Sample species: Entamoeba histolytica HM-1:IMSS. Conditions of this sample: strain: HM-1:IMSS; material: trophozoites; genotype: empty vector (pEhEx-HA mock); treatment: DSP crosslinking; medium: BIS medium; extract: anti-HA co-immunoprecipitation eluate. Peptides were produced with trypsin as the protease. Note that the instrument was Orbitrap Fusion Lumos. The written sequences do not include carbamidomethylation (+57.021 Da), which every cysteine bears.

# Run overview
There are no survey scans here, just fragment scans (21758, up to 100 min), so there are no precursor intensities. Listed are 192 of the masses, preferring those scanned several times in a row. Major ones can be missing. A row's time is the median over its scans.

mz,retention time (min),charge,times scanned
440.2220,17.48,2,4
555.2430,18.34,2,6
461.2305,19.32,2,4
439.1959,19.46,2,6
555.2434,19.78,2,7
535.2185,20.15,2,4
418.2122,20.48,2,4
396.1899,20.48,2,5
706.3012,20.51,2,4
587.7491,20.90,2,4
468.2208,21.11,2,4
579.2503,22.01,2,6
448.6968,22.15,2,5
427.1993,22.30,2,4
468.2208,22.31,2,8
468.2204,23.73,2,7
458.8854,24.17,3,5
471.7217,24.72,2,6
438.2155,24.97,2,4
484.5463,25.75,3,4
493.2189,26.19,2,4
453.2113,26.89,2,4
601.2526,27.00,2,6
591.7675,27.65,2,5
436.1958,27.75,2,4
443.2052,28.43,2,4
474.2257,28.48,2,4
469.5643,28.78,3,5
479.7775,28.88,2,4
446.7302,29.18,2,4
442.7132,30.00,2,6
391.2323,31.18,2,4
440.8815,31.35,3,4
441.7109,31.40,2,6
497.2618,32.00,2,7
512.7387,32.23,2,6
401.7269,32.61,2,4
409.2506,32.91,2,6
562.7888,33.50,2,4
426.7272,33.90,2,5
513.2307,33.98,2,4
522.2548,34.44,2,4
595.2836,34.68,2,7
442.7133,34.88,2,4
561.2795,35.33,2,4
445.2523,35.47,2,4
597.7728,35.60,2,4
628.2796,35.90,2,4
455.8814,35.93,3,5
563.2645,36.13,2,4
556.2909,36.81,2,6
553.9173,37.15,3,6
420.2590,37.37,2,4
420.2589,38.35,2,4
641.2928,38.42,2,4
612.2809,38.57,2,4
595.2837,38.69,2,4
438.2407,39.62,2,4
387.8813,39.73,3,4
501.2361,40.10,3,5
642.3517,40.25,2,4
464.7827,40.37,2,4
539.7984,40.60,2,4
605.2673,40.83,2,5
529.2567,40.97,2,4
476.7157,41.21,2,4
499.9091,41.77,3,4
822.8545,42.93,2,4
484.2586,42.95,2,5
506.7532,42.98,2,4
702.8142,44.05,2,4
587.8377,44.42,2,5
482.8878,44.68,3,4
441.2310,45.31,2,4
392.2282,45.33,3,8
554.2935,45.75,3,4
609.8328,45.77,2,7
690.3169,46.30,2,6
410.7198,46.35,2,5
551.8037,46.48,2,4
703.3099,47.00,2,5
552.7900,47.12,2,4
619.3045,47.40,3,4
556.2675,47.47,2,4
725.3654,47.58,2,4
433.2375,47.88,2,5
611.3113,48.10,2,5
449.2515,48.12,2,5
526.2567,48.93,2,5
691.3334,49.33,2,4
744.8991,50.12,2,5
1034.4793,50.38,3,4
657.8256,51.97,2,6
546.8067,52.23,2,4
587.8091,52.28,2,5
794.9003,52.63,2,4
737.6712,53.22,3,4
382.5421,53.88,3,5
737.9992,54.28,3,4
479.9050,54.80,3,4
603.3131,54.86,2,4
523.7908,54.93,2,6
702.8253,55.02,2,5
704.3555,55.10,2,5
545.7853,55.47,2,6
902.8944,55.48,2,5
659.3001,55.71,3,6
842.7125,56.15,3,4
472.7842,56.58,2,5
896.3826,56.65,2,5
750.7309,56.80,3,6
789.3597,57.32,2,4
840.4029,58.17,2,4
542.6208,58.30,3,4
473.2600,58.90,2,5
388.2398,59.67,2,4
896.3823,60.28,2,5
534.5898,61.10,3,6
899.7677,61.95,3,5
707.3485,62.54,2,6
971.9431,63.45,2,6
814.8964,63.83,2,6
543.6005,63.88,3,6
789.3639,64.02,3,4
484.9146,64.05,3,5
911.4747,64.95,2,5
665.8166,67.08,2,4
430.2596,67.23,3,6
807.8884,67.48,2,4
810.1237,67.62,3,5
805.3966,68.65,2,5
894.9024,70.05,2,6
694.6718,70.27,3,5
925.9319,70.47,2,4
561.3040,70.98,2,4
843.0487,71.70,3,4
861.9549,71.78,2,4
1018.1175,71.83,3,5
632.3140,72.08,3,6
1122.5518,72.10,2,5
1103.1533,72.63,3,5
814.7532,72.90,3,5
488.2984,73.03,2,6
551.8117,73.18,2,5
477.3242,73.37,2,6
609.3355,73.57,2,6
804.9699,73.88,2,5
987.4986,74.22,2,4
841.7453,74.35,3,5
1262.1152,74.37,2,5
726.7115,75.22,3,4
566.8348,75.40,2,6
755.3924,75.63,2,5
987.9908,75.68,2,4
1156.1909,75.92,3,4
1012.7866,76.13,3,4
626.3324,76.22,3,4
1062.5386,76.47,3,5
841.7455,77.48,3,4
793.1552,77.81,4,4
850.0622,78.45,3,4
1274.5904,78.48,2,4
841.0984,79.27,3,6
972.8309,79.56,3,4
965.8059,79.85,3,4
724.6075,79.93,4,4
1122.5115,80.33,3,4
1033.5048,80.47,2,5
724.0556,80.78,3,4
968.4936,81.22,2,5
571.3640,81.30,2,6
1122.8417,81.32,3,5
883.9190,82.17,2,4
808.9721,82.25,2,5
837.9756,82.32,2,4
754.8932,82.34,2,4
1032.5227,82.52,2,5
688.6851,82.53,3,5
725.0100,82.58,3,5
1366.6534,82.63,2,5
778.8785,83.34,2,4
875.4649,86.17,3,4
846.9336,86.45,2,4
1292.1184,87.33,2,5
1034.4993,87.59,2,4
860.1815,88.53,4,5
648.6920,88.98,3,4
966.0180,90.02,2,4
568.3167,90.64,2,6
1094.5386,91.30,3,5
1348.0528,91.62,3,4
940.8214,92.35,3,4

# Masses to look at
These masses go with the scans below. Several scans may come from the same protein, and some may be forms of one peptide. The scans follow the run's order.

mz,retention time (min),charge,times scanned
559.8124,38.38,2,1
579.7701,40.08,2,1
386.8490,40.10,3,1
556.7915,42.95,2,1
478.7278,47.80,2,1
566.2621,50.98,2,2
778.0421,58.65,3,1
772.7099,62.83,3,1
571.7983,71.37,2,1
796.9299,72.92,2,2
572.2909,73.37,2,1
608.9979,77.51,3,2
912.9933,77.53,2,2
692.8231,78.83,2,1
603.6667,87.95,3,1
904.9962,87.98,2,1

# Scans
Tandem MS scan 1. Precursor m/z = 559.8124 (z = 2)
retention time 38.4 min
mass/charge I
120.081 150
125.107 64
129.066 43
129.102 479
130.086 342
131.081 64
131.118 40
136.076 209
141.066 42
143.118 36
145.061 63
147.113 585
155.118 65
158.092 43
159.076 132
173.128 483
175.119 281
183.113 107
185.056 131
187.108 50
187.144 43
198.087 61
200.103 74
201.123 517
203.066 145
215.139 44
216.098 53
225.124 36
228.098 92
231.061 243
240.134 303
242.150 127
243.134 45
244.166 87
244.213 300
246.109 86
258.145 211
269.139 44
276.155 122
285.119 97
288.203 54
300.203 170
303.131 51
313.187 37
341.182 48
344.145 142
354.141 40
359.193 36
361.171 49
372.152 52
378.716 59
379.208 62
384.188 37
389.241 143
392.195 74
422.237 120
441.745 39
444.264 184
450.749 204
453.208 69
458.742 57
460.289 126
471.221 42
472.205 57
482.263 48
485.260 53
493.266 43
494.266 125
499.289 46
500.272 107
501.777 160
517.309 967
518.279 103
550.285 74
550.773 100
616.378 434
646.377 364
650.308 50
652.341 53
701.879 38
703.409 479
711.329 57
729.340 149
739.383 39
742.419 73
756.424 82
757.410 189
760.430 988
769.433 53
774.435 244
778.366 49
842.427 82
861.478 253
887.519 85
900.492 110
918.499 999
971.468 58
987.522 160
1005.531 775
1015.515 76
Possible identities:
1. LSGTGSVGATIR - 99%
Ion assignments: internal GA 129.066, internal GT-28 131.081, internal GT-18 141.066, internal SG 145.061, y1-17 158.092, internal GT 159.076, a2 173.128, y1 175.119, b2-18 183.113, internal SV 187.108, internal TI-28 187.144, internal GTG-18 198.087, b2 201.123, internal TI 215.139, internal GTG 216.098, internal SGT-18 228.098, b3-18 240.134, internal SGT 246.109, b3 258.145, y2 288.203, internal SGTG 303.131, b4-18 341.182, b4 359.193, y9-18^2 422.237, y10-18^2 450.749, y4 460.289, y11-18^2 494.266, y5 517.309, y6 616.378, y7 703.409, y8-18 742.419, y8 760.430, y9 861.478, y10-18 900.492, y10 918.499, y11-18 987.522, y11 1005.531
Probably co-isolated: DDLQKELEK, 2+, precursor 559.29. Ions: y1 147.113, b2 231.061, y2 276.155, b3 344.145, y3 389.241, b4 472.205, y4 518.279, y5 646.377, b6 729.340, y6 774.435, b7 842.427, y7 887.519, b8 971.468

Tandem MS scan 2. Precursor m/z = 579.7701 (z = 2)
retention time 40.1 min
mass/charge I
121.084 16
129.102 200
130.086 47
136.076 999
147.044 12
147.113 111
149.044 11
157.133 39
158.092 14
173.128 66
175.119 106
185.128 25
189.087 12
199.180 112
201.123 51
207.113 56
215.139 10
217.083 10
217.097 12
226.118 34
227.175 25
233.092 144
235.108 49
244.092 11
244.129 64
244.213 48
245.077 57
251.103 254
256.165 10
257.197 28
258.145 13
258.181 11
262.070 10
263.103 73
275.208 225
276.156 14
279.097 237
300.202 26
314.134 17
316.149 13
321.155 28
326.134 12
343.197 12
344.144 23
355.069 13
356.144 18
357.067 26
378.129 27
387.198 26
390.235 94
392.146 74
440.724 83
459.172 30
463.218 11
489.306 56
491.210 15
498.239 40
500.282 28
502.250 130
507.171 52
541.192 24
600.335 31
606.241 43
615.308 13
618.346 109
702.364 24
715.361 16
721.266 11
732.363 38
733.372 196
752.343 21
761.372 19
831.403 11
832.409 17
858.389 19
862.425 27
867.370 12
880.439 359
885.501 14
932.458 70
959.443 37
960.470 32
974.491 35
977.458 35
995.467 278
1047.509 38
Possible identities:
1. YDFDEVDKK - 99%
Ion assignments: y1-18 129.102, y1-17 130.086, imm. Y 136.076, y1 147.113, internal DE-28 217.083, internal DF-28 235.108, internal DK 244.129, internal DE 245.077, a2 251.103, y2-18 257.197, y2-17 258.181, internal DF 263.103, y2 275.208, b2 279.097, internal DEV-18 326.134, internal VDK 343.197, internal DEV 344.144, internal DFD 378.129, y3 390.235, internal FDE 392.146, y7^2 440.724, internal DEVD 459.172, y4 489.306, internal FDEV 491.210, y8^2 498.239, internal DFDE 507.171, b4 541.192, y5-18 600.335, y5 618.346, y6-18 715.361, y6 733.372, y7-18 862.425, y7 880.439, y8-18 977.458, y8 995.467

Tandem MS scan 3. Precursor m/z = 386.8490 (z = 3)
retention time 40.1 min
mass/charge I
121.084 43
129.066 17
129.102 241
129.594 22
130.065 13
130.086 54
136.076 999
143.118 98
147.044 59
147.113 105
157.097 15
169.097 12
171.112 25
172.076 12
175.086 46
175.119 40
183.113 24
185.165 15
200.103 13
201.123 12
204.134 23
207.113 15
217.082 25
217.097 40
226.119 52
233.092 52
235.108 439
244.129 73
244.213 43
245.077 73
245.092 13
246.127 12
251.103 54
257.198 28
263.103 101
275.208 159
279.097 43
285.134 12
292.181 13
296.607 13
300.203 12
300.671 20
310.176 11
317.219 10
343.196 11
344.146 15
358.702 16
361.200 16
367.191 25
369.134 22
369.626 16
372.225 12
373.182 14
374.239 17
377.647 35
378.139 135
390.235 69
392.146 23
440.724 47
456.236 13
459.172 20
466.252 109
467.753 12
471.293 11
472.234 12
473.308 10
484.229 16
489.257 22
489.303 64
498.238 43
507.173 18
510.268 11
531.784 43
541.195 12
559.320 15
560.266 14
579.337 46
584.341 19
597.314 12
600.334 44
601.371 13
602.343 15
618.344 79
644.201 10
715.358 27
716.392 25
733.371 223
The same neutral mass as scan 2, in a different charge state and at about the same time. Shared peaks include scan 2's y1, y2, y3, y4, y5, y6, y7^2 and y8^2.
Possible identities:
1. YDFDEVDKK - 99%
Ion assignments: y1-18 129.102, y2-17^2 129.594, y1-17 130.086, imm. Y 136.076, y1 147.113, internal DE-28 217.082, internal DF-28 235.108, internal DK 244.129, internal DE 245.077, a2 251.103, y2-18 257.198, internal DF 263.103, y2 275.208, b2 279.097, y5-18^2 300.671, internal VDK 343.196, internal DEV 344.146, y6^2 367.191, y3-18 372.225, y3 390.235, internal FDE 392.146, y7^2 440.724, internal DEVD 459.172, y4-18 471.293, y4 489.303, y8^2 498.238, internal DFDE 507.173, b4 541.195, y5-18 600.334, y5 618.344, y6-18 715.358, y6 733.371

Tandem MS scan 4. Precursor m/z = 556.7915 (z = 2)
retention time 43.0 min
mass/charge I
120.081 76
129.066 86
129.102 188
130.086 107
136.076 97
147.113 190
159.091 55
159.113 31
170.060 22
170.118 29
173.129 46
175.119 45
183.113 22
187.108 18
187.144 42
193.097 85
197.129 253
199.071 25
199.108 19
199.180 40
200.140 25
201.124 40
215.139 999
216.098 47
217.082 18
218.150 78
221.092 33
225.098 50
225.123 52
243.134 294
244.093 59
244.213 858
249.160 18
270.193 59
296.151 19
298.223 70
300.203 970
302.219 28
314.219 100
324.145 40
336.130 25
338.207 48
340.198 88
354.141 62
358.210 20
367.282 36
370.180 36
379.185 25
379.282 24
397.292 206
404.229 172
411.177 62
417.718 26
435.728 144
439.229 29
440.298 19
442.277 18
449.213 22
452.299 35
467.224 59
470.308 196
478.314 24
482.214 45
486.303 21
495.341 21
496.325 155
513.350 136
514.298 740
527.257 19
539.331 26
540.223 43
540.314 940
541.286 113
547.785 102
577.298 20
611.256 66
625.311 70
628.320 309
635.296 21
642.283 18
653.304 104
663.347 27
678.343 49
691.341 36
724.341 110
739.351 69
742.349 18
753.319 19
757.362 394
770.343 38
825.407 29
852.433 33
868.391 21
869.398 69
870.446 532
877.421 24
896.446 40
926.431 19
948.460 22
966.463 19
Possible identities:
1. EILESHWAK - 99%
Ion assignments: y1-18 129.102, y1-17 130.086, y1 147.113, imm. W 159.091, y2-18 200.140, y2-17 201.124, a2 215.139, y2 218.150, b2-18 225.123, b2 243.134, internal ESH-18 336.130, b3-18 338.207, internal ESH 354.141, y6-18^2 370.180, y6^2 379.185, y3 404.229, internal SHW 411.177, y7^2 435.728, internal LESH 467.224, internal SHWA 482.214, internal ESHW 540.223, y4 541.286, precursor-18^2 547.785, y5 628.320, b6-18 691.341, y6-18 739.351, y6 757.362, y7-18 852.433, y7 870.446, b7-18 877.421, b8-18 948.460, b8 966.463

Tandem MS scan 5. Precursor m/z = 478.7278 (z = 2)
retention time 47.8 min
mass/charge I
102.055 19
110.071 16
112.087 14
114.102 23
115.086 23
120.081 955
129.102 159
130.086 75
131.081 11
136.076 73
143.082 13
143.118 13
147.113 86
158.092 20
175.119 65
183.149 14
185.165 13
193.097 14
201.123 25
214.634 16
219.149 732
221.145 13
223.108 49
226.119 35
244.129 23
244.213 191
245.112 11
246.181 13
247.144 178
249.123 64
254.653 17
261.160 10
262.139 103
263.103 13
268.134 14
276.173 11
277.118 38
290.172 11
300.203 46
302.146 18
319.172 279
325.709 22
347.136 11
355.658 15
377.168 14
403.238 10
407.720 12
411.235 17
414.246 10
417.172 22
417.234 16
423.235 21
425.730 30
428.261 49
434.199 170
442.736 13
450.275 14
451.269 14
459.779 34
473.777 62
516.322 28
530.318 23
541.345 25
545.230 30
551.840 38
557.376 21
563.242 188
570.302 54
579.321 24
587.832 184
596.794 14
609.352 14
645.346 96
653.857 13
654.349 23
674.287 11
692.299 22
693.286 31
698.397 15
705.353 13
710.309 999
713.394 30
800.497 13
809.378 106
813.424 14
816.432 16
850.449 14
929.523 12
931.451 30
Possible identities:
1. FVFEDGSR - 99%
Ion assignments: imm. E 102.055, imm. R-17 112.087, imm. F 120.081, y1-17 158.092, y1 175.119, a2 219.149, b2 247.144, internal FE-28 249.123, internal FE 277.118, y3-17 302.146, y3 319.172, y6^2 355.658, y4-17 417.172, y4 434.199, y5-18 545.230, y5 563.242, y6-18 692.299, y6-17 693.286, y6 710.309, y7 809.378

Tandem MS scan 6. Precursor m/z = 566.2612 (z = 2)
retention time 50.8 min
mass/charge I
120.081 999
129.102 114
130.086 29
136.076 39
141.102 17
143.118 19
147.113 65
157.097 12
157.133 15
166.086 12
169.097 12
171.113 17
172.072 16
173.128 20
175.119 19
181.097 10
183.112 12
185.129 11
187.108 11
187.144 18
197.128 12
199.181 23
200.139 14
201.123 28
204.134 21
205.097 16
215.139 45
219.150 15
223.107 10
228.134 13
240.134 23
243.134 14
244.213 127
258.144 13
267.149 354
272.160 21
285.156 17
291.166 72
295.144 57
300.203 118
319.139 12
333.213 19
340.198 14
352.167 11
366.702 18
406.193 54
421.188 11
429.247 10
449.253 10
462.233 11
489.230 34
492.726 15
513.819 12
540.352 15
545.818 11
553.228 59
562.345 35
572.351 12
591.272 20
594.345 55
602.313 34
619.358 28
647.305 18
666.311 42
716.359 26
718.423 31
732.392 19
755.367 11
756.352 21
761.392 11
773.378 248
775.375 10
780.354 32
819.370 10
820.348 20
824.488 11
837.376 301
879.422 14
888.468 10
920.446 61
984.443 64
Possible identities:
1. FFGNLM[Oxidation]DSGK - 99%
Ion assignments: imm. F 120.081, y1-18 129.102, y1-17 130.086, y1 147.113, internal GN 172.072, y2-17 187.108, internal NL-28 200.139, y2 204.134, internal FG 205.097, internal NL 228.134, a2 267.149, internal GNL 285.156, y3 291.166, b2 295.144, internal FGN 319.139, b3 352.167, y4 406.193, y5-64 489.230, y9^2 492.726, y5 553.228, y6-64 602.313, y6 666.311, y7-64 716.359, y8-64 773.378, y7 780.354, y8-18 819.370, y8-17 820.348, y8 837.376, y9-64 920.446, y9 984.443

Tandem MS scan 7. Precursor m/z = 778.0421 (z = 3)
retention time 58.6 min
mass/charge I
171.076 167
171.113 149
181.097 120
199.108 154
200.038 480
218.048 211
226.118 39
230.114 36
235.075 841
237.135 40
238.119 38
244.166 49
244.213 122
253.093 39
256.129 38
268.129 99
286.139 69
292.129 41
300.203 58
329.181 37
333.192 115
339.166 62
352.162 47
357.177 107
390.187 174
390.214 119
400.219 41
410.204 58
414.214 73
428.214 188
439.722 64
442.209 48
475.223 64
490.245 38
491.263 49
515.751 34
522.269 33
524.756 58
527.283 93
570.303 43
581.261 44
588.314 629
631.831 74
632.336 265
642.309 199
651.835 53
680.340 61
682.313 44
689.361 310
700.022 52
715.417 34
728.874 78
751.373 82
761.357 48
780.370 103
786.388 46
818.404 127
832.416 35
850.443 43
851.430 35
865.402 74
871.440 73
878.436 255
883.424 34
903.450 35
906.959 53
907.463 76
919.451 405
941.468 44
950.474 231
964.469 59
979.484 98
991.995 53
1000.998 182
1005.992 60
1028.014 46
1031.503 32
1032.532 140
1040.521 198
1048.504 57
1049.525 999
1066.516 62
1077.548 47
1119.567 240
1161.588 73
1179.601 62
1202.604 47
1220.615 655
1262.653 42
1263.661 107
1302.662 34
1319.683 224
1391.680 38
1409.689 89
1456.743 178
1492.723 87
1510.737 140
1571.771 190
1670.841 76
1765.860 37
Possible identities:
1. SM[Oxidation]PTSAAVDHVTSITETPTGWK - 99%
Ion assignments: b2-64 171.076, internal AV 171.113, internal PT-18 181.097, internal PT 199.108, internal SAA 230.114, b2 235.075, internal HV 237.135, internal PTG-18 238.119, internal DH 253.093, internal PTG 256.129, b3-64 268.129, internal PTS 286.139, internal SAAV 329.181, y2 333.192, internal VDH 352.162, internal PTSA 357.177, y3 390.214, internal PTSAA 428.214, internal PTGW 442.209, y4 491.263, internal PTSAAV 527.283, y5-18 570.303, y5 588.314, y12-17^2 651.835, y6 689.361, y20^3 700.022, y13^2 728.874, y14^2 786.388, y7 818.404, y16^2 871.440, y17^2 906.959, y17^2 13C 907.463, y8 919.451, y18-18^2 941.468, y18^2 950.474, y19-18^2 991.995, y19^2 1000.998, y9 1032.532, y20-18^2 1040.521, b11-64 1048.504, y20^2 1049.525, y10 1119.567, y11-18 1202.604, y11 1220.615, y12-17 1302.662, y12 1319.683, y13 1456.743, y14 1571.771, y15 1670.841

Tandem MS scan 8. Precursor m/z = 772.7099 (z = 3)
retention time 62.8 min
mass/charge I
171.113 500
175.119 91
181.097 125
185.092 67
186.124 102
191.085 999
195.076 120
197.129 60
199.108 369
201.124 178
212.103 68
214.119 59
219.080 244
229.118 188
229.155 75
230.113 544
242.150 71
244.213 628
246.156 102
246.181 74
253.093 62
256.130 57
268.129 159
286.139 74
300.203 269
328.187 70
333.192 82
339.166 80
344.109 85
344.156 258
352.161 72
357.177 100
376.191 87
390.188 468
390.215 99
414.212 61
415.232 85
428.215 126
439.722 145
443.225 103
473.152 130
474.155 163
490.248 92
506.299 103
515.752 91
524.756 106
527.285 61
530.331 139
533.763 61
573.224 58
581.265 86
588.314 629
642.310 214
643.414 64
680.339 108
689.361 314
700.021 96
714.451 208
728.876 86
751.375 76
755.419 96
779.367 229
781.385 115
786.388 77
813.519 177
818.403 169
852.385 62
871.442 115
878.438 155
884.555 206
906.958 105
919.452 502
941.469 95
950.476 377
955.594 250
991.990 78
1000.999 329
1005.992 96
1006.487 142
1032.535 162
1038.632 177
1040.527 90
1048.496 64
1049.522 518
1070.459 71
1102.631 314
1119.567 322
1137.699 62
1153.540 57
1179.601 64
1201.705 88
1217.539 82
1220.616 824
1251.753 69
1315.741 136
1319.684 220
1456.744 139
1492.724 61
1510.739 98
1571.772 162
Against scan 7, the neutral mass is about 16.00 Da lighter. Shared peaks include that scan's y14, y14^2, y16^2, y17^2, y18^2, y19^2, y20^2 and y20^3. Moved by the same mass: scan 7's b2 to 219.080.
Possible identities:
1. SMPTSAAVDHVTSITETPTGWK - 99%
Ion assignments: a2 191.085, internal SAA-18 212.103, b2 219.080, internal SAA 230.113, internal AAV 242.150, internal PTG 256.130, internal PTS-18 268.129, internal PTS 286.139, y2 333.192, internal VDH 352.161, internal PTSA 357.177, y3 390.215, internal PTSAA 428.215, internal PTSAAV 527.285, y5 588.314, y6 689.361, y20^3 700.021, y13^2 728.876, y14^2 786.388, y7 818.403, y16^2 871.442, y17^2 906.958, y8 919.452, y18-18^2 941.469, y18^2 950.476, y19-18^2 991.990, y19^2 1000.999, y9 1032.535, y20-18^2 1040.527, y20^2 1049.522, y10 1119.567, y11 1220.616, y12 1319.684, y13 1456.744, y14 1571.772

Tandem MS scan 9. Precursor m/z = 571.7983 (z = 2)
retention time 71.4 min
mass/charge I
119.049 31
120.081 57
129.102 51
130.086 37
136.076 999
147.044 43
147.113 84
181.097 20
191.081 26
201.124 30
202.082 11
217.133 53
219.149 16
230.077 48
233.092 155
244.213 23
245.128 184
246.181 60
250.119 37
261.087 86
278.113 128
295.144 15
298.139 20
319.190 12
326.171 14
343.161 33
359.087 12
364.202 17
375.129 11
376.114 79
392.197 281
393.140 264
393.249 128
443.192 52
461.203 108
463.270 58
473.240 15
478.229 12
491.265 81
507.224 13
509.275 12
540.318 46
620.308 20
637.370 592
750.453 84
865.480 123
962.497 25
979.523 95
Possible identities:
1. YNDIPFFVK - 99%
Ion assignments: imm. F 120.081, y1-18 129.102, y1-17 130.086, imm. Y 136.076, y1 147.113, internal ND-28 202.082, internal PF-28 217.133, internal ND 230.077, internal PF 245.128, y2 246.181, a2 250.119, b2-17 261.087, b2 278.113, internal FF 295.144, y5^2 319.190, internal DIP 326.171, internal NDI 343.161, b3-18 375.129, b3-17 376.114, internal PFF 392.197, b3 393.140, y3 393.249, internal DIPF 473.240, internal PFFV 491.265, y4 540.318, y5 637.370, y6 750.453, y7 865.480, y8-17 962.497, y8 979.523

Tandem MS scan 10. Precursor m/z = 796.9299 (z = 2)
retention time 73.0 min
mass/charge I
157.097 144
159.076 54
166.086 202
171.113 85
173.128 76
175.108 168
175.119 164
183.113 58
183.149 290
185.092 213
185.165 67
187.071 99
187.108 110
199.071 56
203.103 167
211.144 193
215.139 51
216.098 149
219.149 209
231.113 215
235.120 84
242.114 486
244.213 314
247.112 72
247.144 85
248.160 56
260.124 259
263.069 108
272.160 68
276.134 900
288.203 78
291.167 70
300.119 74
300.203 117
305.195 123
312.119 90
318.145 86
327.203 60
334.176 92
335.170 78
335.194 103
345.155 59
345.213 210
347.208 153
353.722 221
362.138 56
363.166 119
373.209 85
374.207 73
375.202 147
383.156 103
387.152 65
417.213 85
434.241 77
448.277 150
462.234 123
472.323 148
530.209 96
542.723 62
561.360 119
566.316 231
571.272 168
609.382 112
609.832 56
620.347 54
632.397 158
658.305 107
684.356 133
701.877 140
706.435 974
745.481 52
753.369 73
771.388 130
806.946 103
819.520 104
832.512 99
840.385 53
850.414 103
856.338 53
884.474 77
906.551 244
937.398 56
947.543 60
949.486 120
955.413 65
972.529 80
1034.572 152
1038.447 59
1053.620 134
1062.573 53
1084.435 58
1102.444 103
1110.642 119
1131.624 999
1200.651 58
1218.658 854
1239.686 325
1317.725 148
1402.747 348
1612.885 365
Possible identities:
1. GAFVSPSDSLAILSTK - 99%
Ion assignments: y2 248.160, internal SLA 272.160, b3 276.134, internal PSD 300.119, internal FVS 334.176, y3 335.194, a4 347.208, b4 375.202, internal SPSD 387.152, a5 434.241, y4 448.277, b5 462.234, y5 561.360, y11^2 566.316, internal PSDSLA 571.272, y12^2 609.832, y6 632.397, y7 745.481, y8 832.512, y9 947.543, y10 1034.572, y11 1131.624, y12-18 1200.651, y12 1218.658, y13 1317.725

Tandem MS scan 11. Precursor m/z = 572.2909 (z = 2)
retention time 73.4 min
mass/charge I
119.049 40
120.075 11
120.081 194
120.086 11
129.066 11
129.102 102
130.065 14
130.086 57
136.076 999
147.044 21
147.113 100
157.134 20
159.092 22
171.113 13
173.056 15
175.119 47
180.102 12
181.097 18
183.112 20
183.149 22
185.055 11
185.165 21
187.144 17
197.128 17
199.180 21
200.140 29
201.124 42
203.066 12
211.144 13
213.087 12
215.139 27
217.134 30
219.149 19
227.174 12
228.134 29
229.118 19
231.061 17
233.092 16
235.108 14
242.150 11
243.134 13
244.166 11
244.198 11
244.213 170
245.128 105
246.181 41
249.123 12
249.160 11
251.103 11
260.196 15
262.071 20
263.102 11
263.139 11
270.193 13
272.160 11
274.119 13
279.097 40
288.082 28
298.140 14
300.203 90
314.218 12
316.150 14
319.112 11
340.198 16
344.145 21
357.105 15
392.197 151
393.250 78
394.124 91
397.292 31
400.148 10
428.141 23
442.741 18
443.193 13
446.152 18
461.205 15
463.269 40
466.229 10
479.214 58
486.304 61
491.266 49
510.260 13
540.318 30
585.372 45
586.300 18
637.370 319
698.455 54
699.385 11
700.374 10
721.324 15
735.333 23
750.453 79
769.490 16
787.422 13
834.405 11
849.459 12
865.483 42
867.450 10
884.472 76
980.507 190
Relative to scan 9, this peptide measures about 0.99 Da heavier. The peaks in common include that scan's y1, y2, y3, y4, y5, y6 and y7. Moved by the same mass: that scan's b2 to 279.097, b3 to 394.124, y8 to 980.507.
Possible identities:
1. YN[Deamidated]DIPFFVK - 99%
Ion assignments: imm. F 120.081, y1-18 129.102, y1-17 130.086, imm. Y 136.076, y1 147.113, internal IP-28 183.149, internal DI-28 201.124, internal N[Deamidated]D-28 203.066, internal IP 211.144, internal PF-28 217.134, internal DI 229.118, internal N[Deamidated]D 231.061, internal PF 245.128, y2 246.181, a2 251.103, b2-17 262.071, b2 279.097, internal N[Deamidated]DI 344.145, internal PFF 392.197, y3 393.250, b3 394.124, internal PFFV 491.266, y4 540.318, y5 637.370, y6 750.453, y7 865.483, y8 980.507

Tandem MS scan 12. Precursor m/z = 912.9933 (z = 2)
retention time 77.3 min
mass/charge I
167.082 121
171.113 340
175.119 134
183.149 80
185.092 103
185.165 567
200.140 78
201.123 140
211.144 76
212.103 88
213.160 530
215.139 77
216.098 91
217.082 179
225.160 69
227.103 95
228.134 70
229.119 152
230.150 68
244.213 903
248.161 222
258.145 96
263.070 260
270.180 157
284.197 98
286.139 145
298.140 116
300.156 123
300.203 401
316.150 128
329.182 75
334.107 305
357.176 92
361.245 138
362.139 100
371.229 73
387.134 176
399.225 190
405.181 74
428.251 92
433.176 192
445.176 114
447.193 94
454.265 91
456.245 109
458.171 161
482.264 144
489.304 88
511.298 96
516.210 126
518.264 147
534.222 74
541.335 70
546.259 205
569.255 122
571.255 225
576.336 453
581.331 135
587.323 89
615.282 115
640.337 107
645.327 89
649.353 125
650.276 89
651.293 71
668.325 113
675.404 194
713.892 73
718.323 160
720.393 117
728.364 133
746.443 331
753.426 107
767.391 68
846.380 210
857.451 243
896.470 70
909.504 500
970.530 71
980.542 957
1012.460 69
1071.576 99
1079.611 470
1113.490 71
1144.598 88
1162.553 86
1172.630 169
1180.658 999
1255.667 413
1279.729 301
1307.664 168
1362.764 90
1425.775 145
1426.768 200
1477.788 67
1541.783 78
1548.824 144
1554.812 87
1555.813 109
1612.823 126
Possible identities:
1. VLADM[Oxidation]VTVAYAVSQITK - 99%
Ion assignments: internal VA 171.113, a2 185.165, internal VT 201.123, b2 213.160, internal IT 215.139, internal SQ 216.098, y2-18 230.150, y2 248.161, internal AVS 258.145, internal DM[Oxidation] 263.070, b3 284.197, internal LAD 300.156, internal SQI 329.182, internal ADM[Oxidation] 334.107, y3 361.245, internal DM[Oxidation]V 362.139, a4 371.229, b4 399.225, internal VSQI 428.251, internal ADM[Oxidation]V 433.176, internal LADM[Oxidation] 447.193, y9-17^2 482.264, y4 489.304, a5 518.264, b5 546.259, y5 576.336, b6-64 581.331, b6 645.327, y6 675.404, b7-18 728.364, y7 746.443, y8 909.504, y9 980.542, y10 1079.611, y11 1180.658, y12 1279.729, y13-64 1362.764, y13 1426.768, y14-64 1477.788, y14 1541.783, y15-64 1548.824, y15 1612.823

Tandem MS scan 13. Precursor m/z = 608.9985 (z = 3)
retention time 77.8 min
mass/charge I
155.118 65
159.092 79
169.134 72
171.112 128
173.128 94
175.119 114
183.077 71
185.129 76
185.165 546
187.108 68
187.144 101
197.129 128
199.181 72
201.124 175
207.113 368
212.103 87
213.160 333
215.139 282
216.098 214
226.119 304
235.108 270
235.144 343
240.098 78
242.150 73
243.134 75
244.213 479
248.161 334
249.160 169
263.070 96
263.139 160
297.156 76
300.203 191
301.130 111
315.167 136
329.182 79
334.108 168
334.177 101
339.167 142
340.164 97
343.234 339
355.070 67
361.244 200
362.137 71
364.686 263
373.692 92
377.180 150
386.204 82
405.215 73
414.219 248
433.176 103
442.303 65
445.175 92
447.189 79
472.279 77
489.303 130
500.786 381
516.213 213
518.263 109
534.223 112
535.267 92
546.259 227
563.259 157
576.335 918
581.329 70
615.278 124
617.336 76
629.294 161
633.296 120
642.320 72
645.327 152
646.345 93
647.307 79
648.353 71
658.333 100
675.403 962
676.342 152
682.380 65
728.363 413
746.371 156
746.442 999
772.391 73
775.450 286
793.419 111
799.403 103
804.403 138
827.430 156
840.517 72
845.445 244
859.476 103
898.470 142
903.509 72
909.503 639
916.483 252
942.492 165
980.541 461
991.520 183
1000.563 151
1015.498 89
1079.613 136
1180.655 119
The same neutral mass as scan 12, at another charge and at about the same time. Recurring here: that scan's y4, y5, y6, y7, y8, y9, y10 and y11.
Possible identities:
1. VLADM[Oxidation]VTVAYAVSQITK - 99%
Ion assignments: internal VA 171.112, internal VT-28 173.128, internal LA 185.129, a2 185.165, internal VS 187.108, internal IT-28 187.144, internal IT-18 197.129, internal VT 201.124, internal AY-28 207.113, b2 213.160, internal IT 215.139, internal SQ 216.098, internal AY 235.108, internal QI 242.150, y2 248.161, internal DM[Oxidation] 263.070, internal VSQ-18 297.156, internal VSQ 315.167, internal SQI 329.182, internal ADM[Oxidation] 334.108, internal VAY 334.177, y3-18 343.234, y3 361.244, internal DM[Oxidation]V 362.137, internal AVSQ 386.204, internal VAYA 405.215, internal ADM[Oxidation]V 433.176, internal LADM[Oxidation] 447.189, y4-17 472.279, y4 489.303, a5 518.263, b5 546.259, y5 576.335, b6-64 581.329, a6 617.336, b6 645.327, y6 675.403, b7-64 682.380, b7-18 728.363, b7 746.371, y7 746.442, b8-18 827.430, b8 845.445, b9-18 898.470, y8 909.503, b9 916.483, y9 980.541, y10 1079.613, y11 1180.655

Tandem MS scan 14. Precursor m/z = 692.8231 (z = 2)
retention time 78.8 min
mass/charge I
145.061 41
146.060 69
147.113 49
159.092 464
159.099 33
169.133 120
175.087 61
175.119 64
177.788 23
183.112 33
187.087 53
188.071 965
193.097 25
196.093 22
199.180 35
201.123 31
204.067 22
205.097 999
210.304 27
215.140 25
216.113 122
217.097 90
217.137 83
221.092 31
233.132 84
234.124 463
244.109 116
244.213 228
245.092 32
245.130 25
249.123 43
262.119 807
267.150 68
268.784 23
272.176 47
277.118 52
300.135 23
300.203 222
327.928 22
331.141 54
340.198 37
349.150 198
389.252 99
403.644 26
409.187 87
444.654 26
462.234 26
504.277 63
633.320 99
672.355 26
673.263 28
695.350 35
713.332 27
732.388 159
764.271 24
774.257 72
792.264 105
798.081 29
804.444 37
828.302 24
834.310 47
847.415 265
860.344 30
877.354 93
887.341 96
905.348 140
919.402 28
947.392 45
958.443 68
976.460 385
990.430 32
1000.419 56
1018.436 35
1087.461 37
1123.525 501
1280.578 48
Possible identities:
1. NFFEDVEDTIR - 99%
Ion assignments: y1 175.119, a2 234.124, b2-18 244.109, b2-17 245.092, b2 262.119, y3 389.252, b3 409.187, y4 504.277, y5 633.320, y6 732.388, y7 847.415, y8-18 958.443, y8 976.460, y9 1123.525

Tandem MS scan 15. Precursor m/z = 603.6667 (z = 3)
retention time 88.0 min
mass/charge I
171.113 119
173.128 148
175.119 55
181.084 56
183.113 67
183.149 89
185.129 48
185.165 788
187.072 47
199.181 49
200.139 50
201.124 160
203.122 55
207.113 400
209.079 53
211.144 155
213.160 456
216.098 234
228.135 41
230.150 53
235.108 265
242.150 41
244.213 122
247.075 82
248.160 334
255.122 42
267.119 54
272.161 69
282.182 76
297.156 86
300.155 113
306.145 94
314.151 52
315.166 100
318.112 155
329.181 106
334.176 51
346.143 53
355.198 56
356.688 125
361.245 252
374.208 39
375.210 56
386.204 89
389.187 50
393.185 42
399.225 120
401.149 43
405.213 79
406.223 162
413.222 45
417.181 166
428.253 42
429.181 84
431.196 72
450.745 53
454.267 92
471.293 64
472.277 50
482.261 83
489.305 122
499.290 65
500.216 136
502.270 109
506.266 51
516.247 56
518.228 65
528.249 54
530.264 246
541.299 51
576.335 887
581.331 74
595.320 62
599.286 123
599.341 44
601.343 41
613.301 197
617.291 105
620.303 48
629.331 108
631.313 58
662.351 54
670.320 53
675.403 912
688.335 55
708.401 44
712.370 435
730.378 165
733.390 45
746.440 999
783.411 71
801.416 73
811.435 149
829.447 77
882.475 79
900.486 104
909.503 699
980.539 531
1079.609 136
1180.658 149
Relative to scan 12, the neutral mass is about 15.99 Da lighter. The peaks in common include scan 12's y4, y5, y6, y7, y8, y9, y10 and y11. Shifted by that mass: that scan's b5 to 530.264, b6 to 629.331.
Possible identities:
1. VLADMVTVAYAVSQITK - 99%
Ion assignments: internal VA 171.113, internal VT-28 173.128, internal VT-18 183.113, internal LA 185.129, a2 185.165, internal AD 187.072, internal VT 201.124, internal AY-28 207.113, b2 213.160, internal SQ 216.098, y2-18 230.150, internal AY 235.108, internal QI 242.150, internal DM 247.075, y2 248.160, internal TVA 272.161, internal VSQ-18 297.156, internal LAD 300.155, internal AYA 306.145, internal VSQ 315.166, internal ADM 318.112, internal SQI 329.181, internal VAY 334.176, internal DMV 346.143, y3 361.245, internal AVSQ 386.204, b4 399.225, internal VAYA 405.213, internal ADMV 417.181, internal VSQI 428.253, internal LADM 431.196, y4-18 471.293, y4-17 472.277, y9-17^2 482.261, y4 489.305, a5 502.270, b5 530.264, y5 576.335, b6 629.331, y6 675.403, b7-18 712.370, b7 730.378, y7 746.440, b8-18 811.435, b8 829.447, b9-18 882.475, b9 900.486, y8 909.503, y9 980.539, y10 1079.609, y11 1180.658

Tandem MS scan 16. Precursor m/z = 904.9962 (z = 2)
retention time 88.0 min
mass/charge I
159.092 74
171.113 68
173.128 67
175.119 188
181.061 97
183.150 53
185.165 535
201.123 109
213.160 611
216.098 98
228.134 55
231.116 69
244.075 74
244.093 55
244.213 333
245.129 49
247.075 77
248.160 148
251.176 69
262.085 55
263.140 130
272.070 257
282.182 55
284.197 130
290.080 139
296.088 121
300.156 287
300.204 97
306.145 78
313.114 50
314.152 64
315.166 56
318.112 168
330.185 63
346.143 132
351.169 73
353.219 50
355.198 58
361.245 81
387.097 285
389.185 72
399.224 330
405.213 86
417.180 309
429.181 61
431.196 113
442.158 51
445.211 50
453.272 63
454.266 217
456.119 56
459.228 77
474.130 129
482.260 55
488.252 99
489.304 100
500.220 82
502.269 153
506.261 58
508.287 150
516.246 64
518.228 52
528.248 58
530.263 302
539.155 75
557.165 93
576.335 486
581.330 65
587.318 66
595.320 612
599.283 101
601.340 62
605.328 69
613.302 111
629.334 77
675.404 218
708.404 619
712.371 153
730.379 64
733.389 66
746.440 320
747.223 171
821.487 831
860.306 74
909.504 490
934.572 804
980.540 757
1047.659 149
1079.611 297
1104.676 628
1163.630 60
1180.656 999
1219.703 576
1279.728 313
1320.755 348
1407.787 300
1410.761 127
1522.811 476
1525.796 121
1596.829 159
The same neutral mass as scan 15, at another charge and at about the same time. Shared peaks include scan 15's y4, y5, y6, y7, y8, y9, y10 and y11.
Possible identities:
1. VLADMVTVAYAVSQITK - 99%
Ion assignments: a2 185.165, b2 213.160, y2 248.160, b3 284.197, internal LAD 300.156, internal AYA 306.145, internal VSQ 315.166, internal ADM 318.112, internal DMV 346.143, y3 361.245, b4 399.224, internal VAYA 405.213, internal ADMV 417.180, internal LADM 431.196, y9-17^2 482.260, y4 489.304, a5 502.269, b5 530.263, y5 576.335, a6 601.340, b6 629.334, y6 675.404, b7-18 712.371, b7 730.379, y7 746.440, y8 909.504, y9 980.540, y10 1079.611, y11-17 1163.630, y11 1180.656, y12 1279.728, y13 1410.761, y14 1525.796, y15 1596.829

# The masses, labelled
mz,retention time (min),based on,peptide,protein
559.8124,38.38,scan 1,LSGTGSVGATIR,PGM
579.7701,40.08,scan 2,YDFDEVDKK,PGM
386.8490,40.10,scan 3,YDFDEVDKK,PGM
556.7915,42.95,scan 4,EILESHWAK,PGM
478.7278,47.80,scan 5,FVFEDGSR,PGM
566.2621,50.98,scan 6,FFGNLM[Oxidation]DSGK,PGM
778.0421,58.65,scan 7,SM[Oxidation]PTSAAVDHVTSITETPTGWK,PGM
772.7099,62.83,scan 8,SMPTSAAVDHVTSITETPTGWK,PGM
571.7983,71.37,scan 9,YNDIPFFVK,PGM
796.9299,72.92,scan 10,GAFVSPSDSLAILSTK,PGM
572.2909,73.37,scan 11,YN[Deamidated]DIPFFVK,PGM
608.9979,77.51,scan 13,VLADM[Oxidation]VTVAYAVSQITK,PGM
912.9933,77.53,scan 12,VLADM[Oxidation]VTVAYAVSQITK,PGM
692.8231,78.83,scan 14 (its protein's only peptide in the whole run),NFFEDVEDTIR,Transmembrane protein (C4LUS7) (rests on one peptide)
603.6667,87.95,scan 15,VLADMVTVAYAVSQITK,PGM
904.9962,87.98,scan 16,VLADMVTVAYAVSQITK,PGM

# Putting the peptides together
- Scans 1, 2, 3, 4, 5, 6, 7, 8, 9, 10, 11, 12, 13, 15 and 16: 9 peptides of Phosphoglucomutase (PGM, O15820). These scans cover residues 301-325, 334-365, 412-420, 429-437, 486-493, 498-509 and 526-542 of its 553 residues.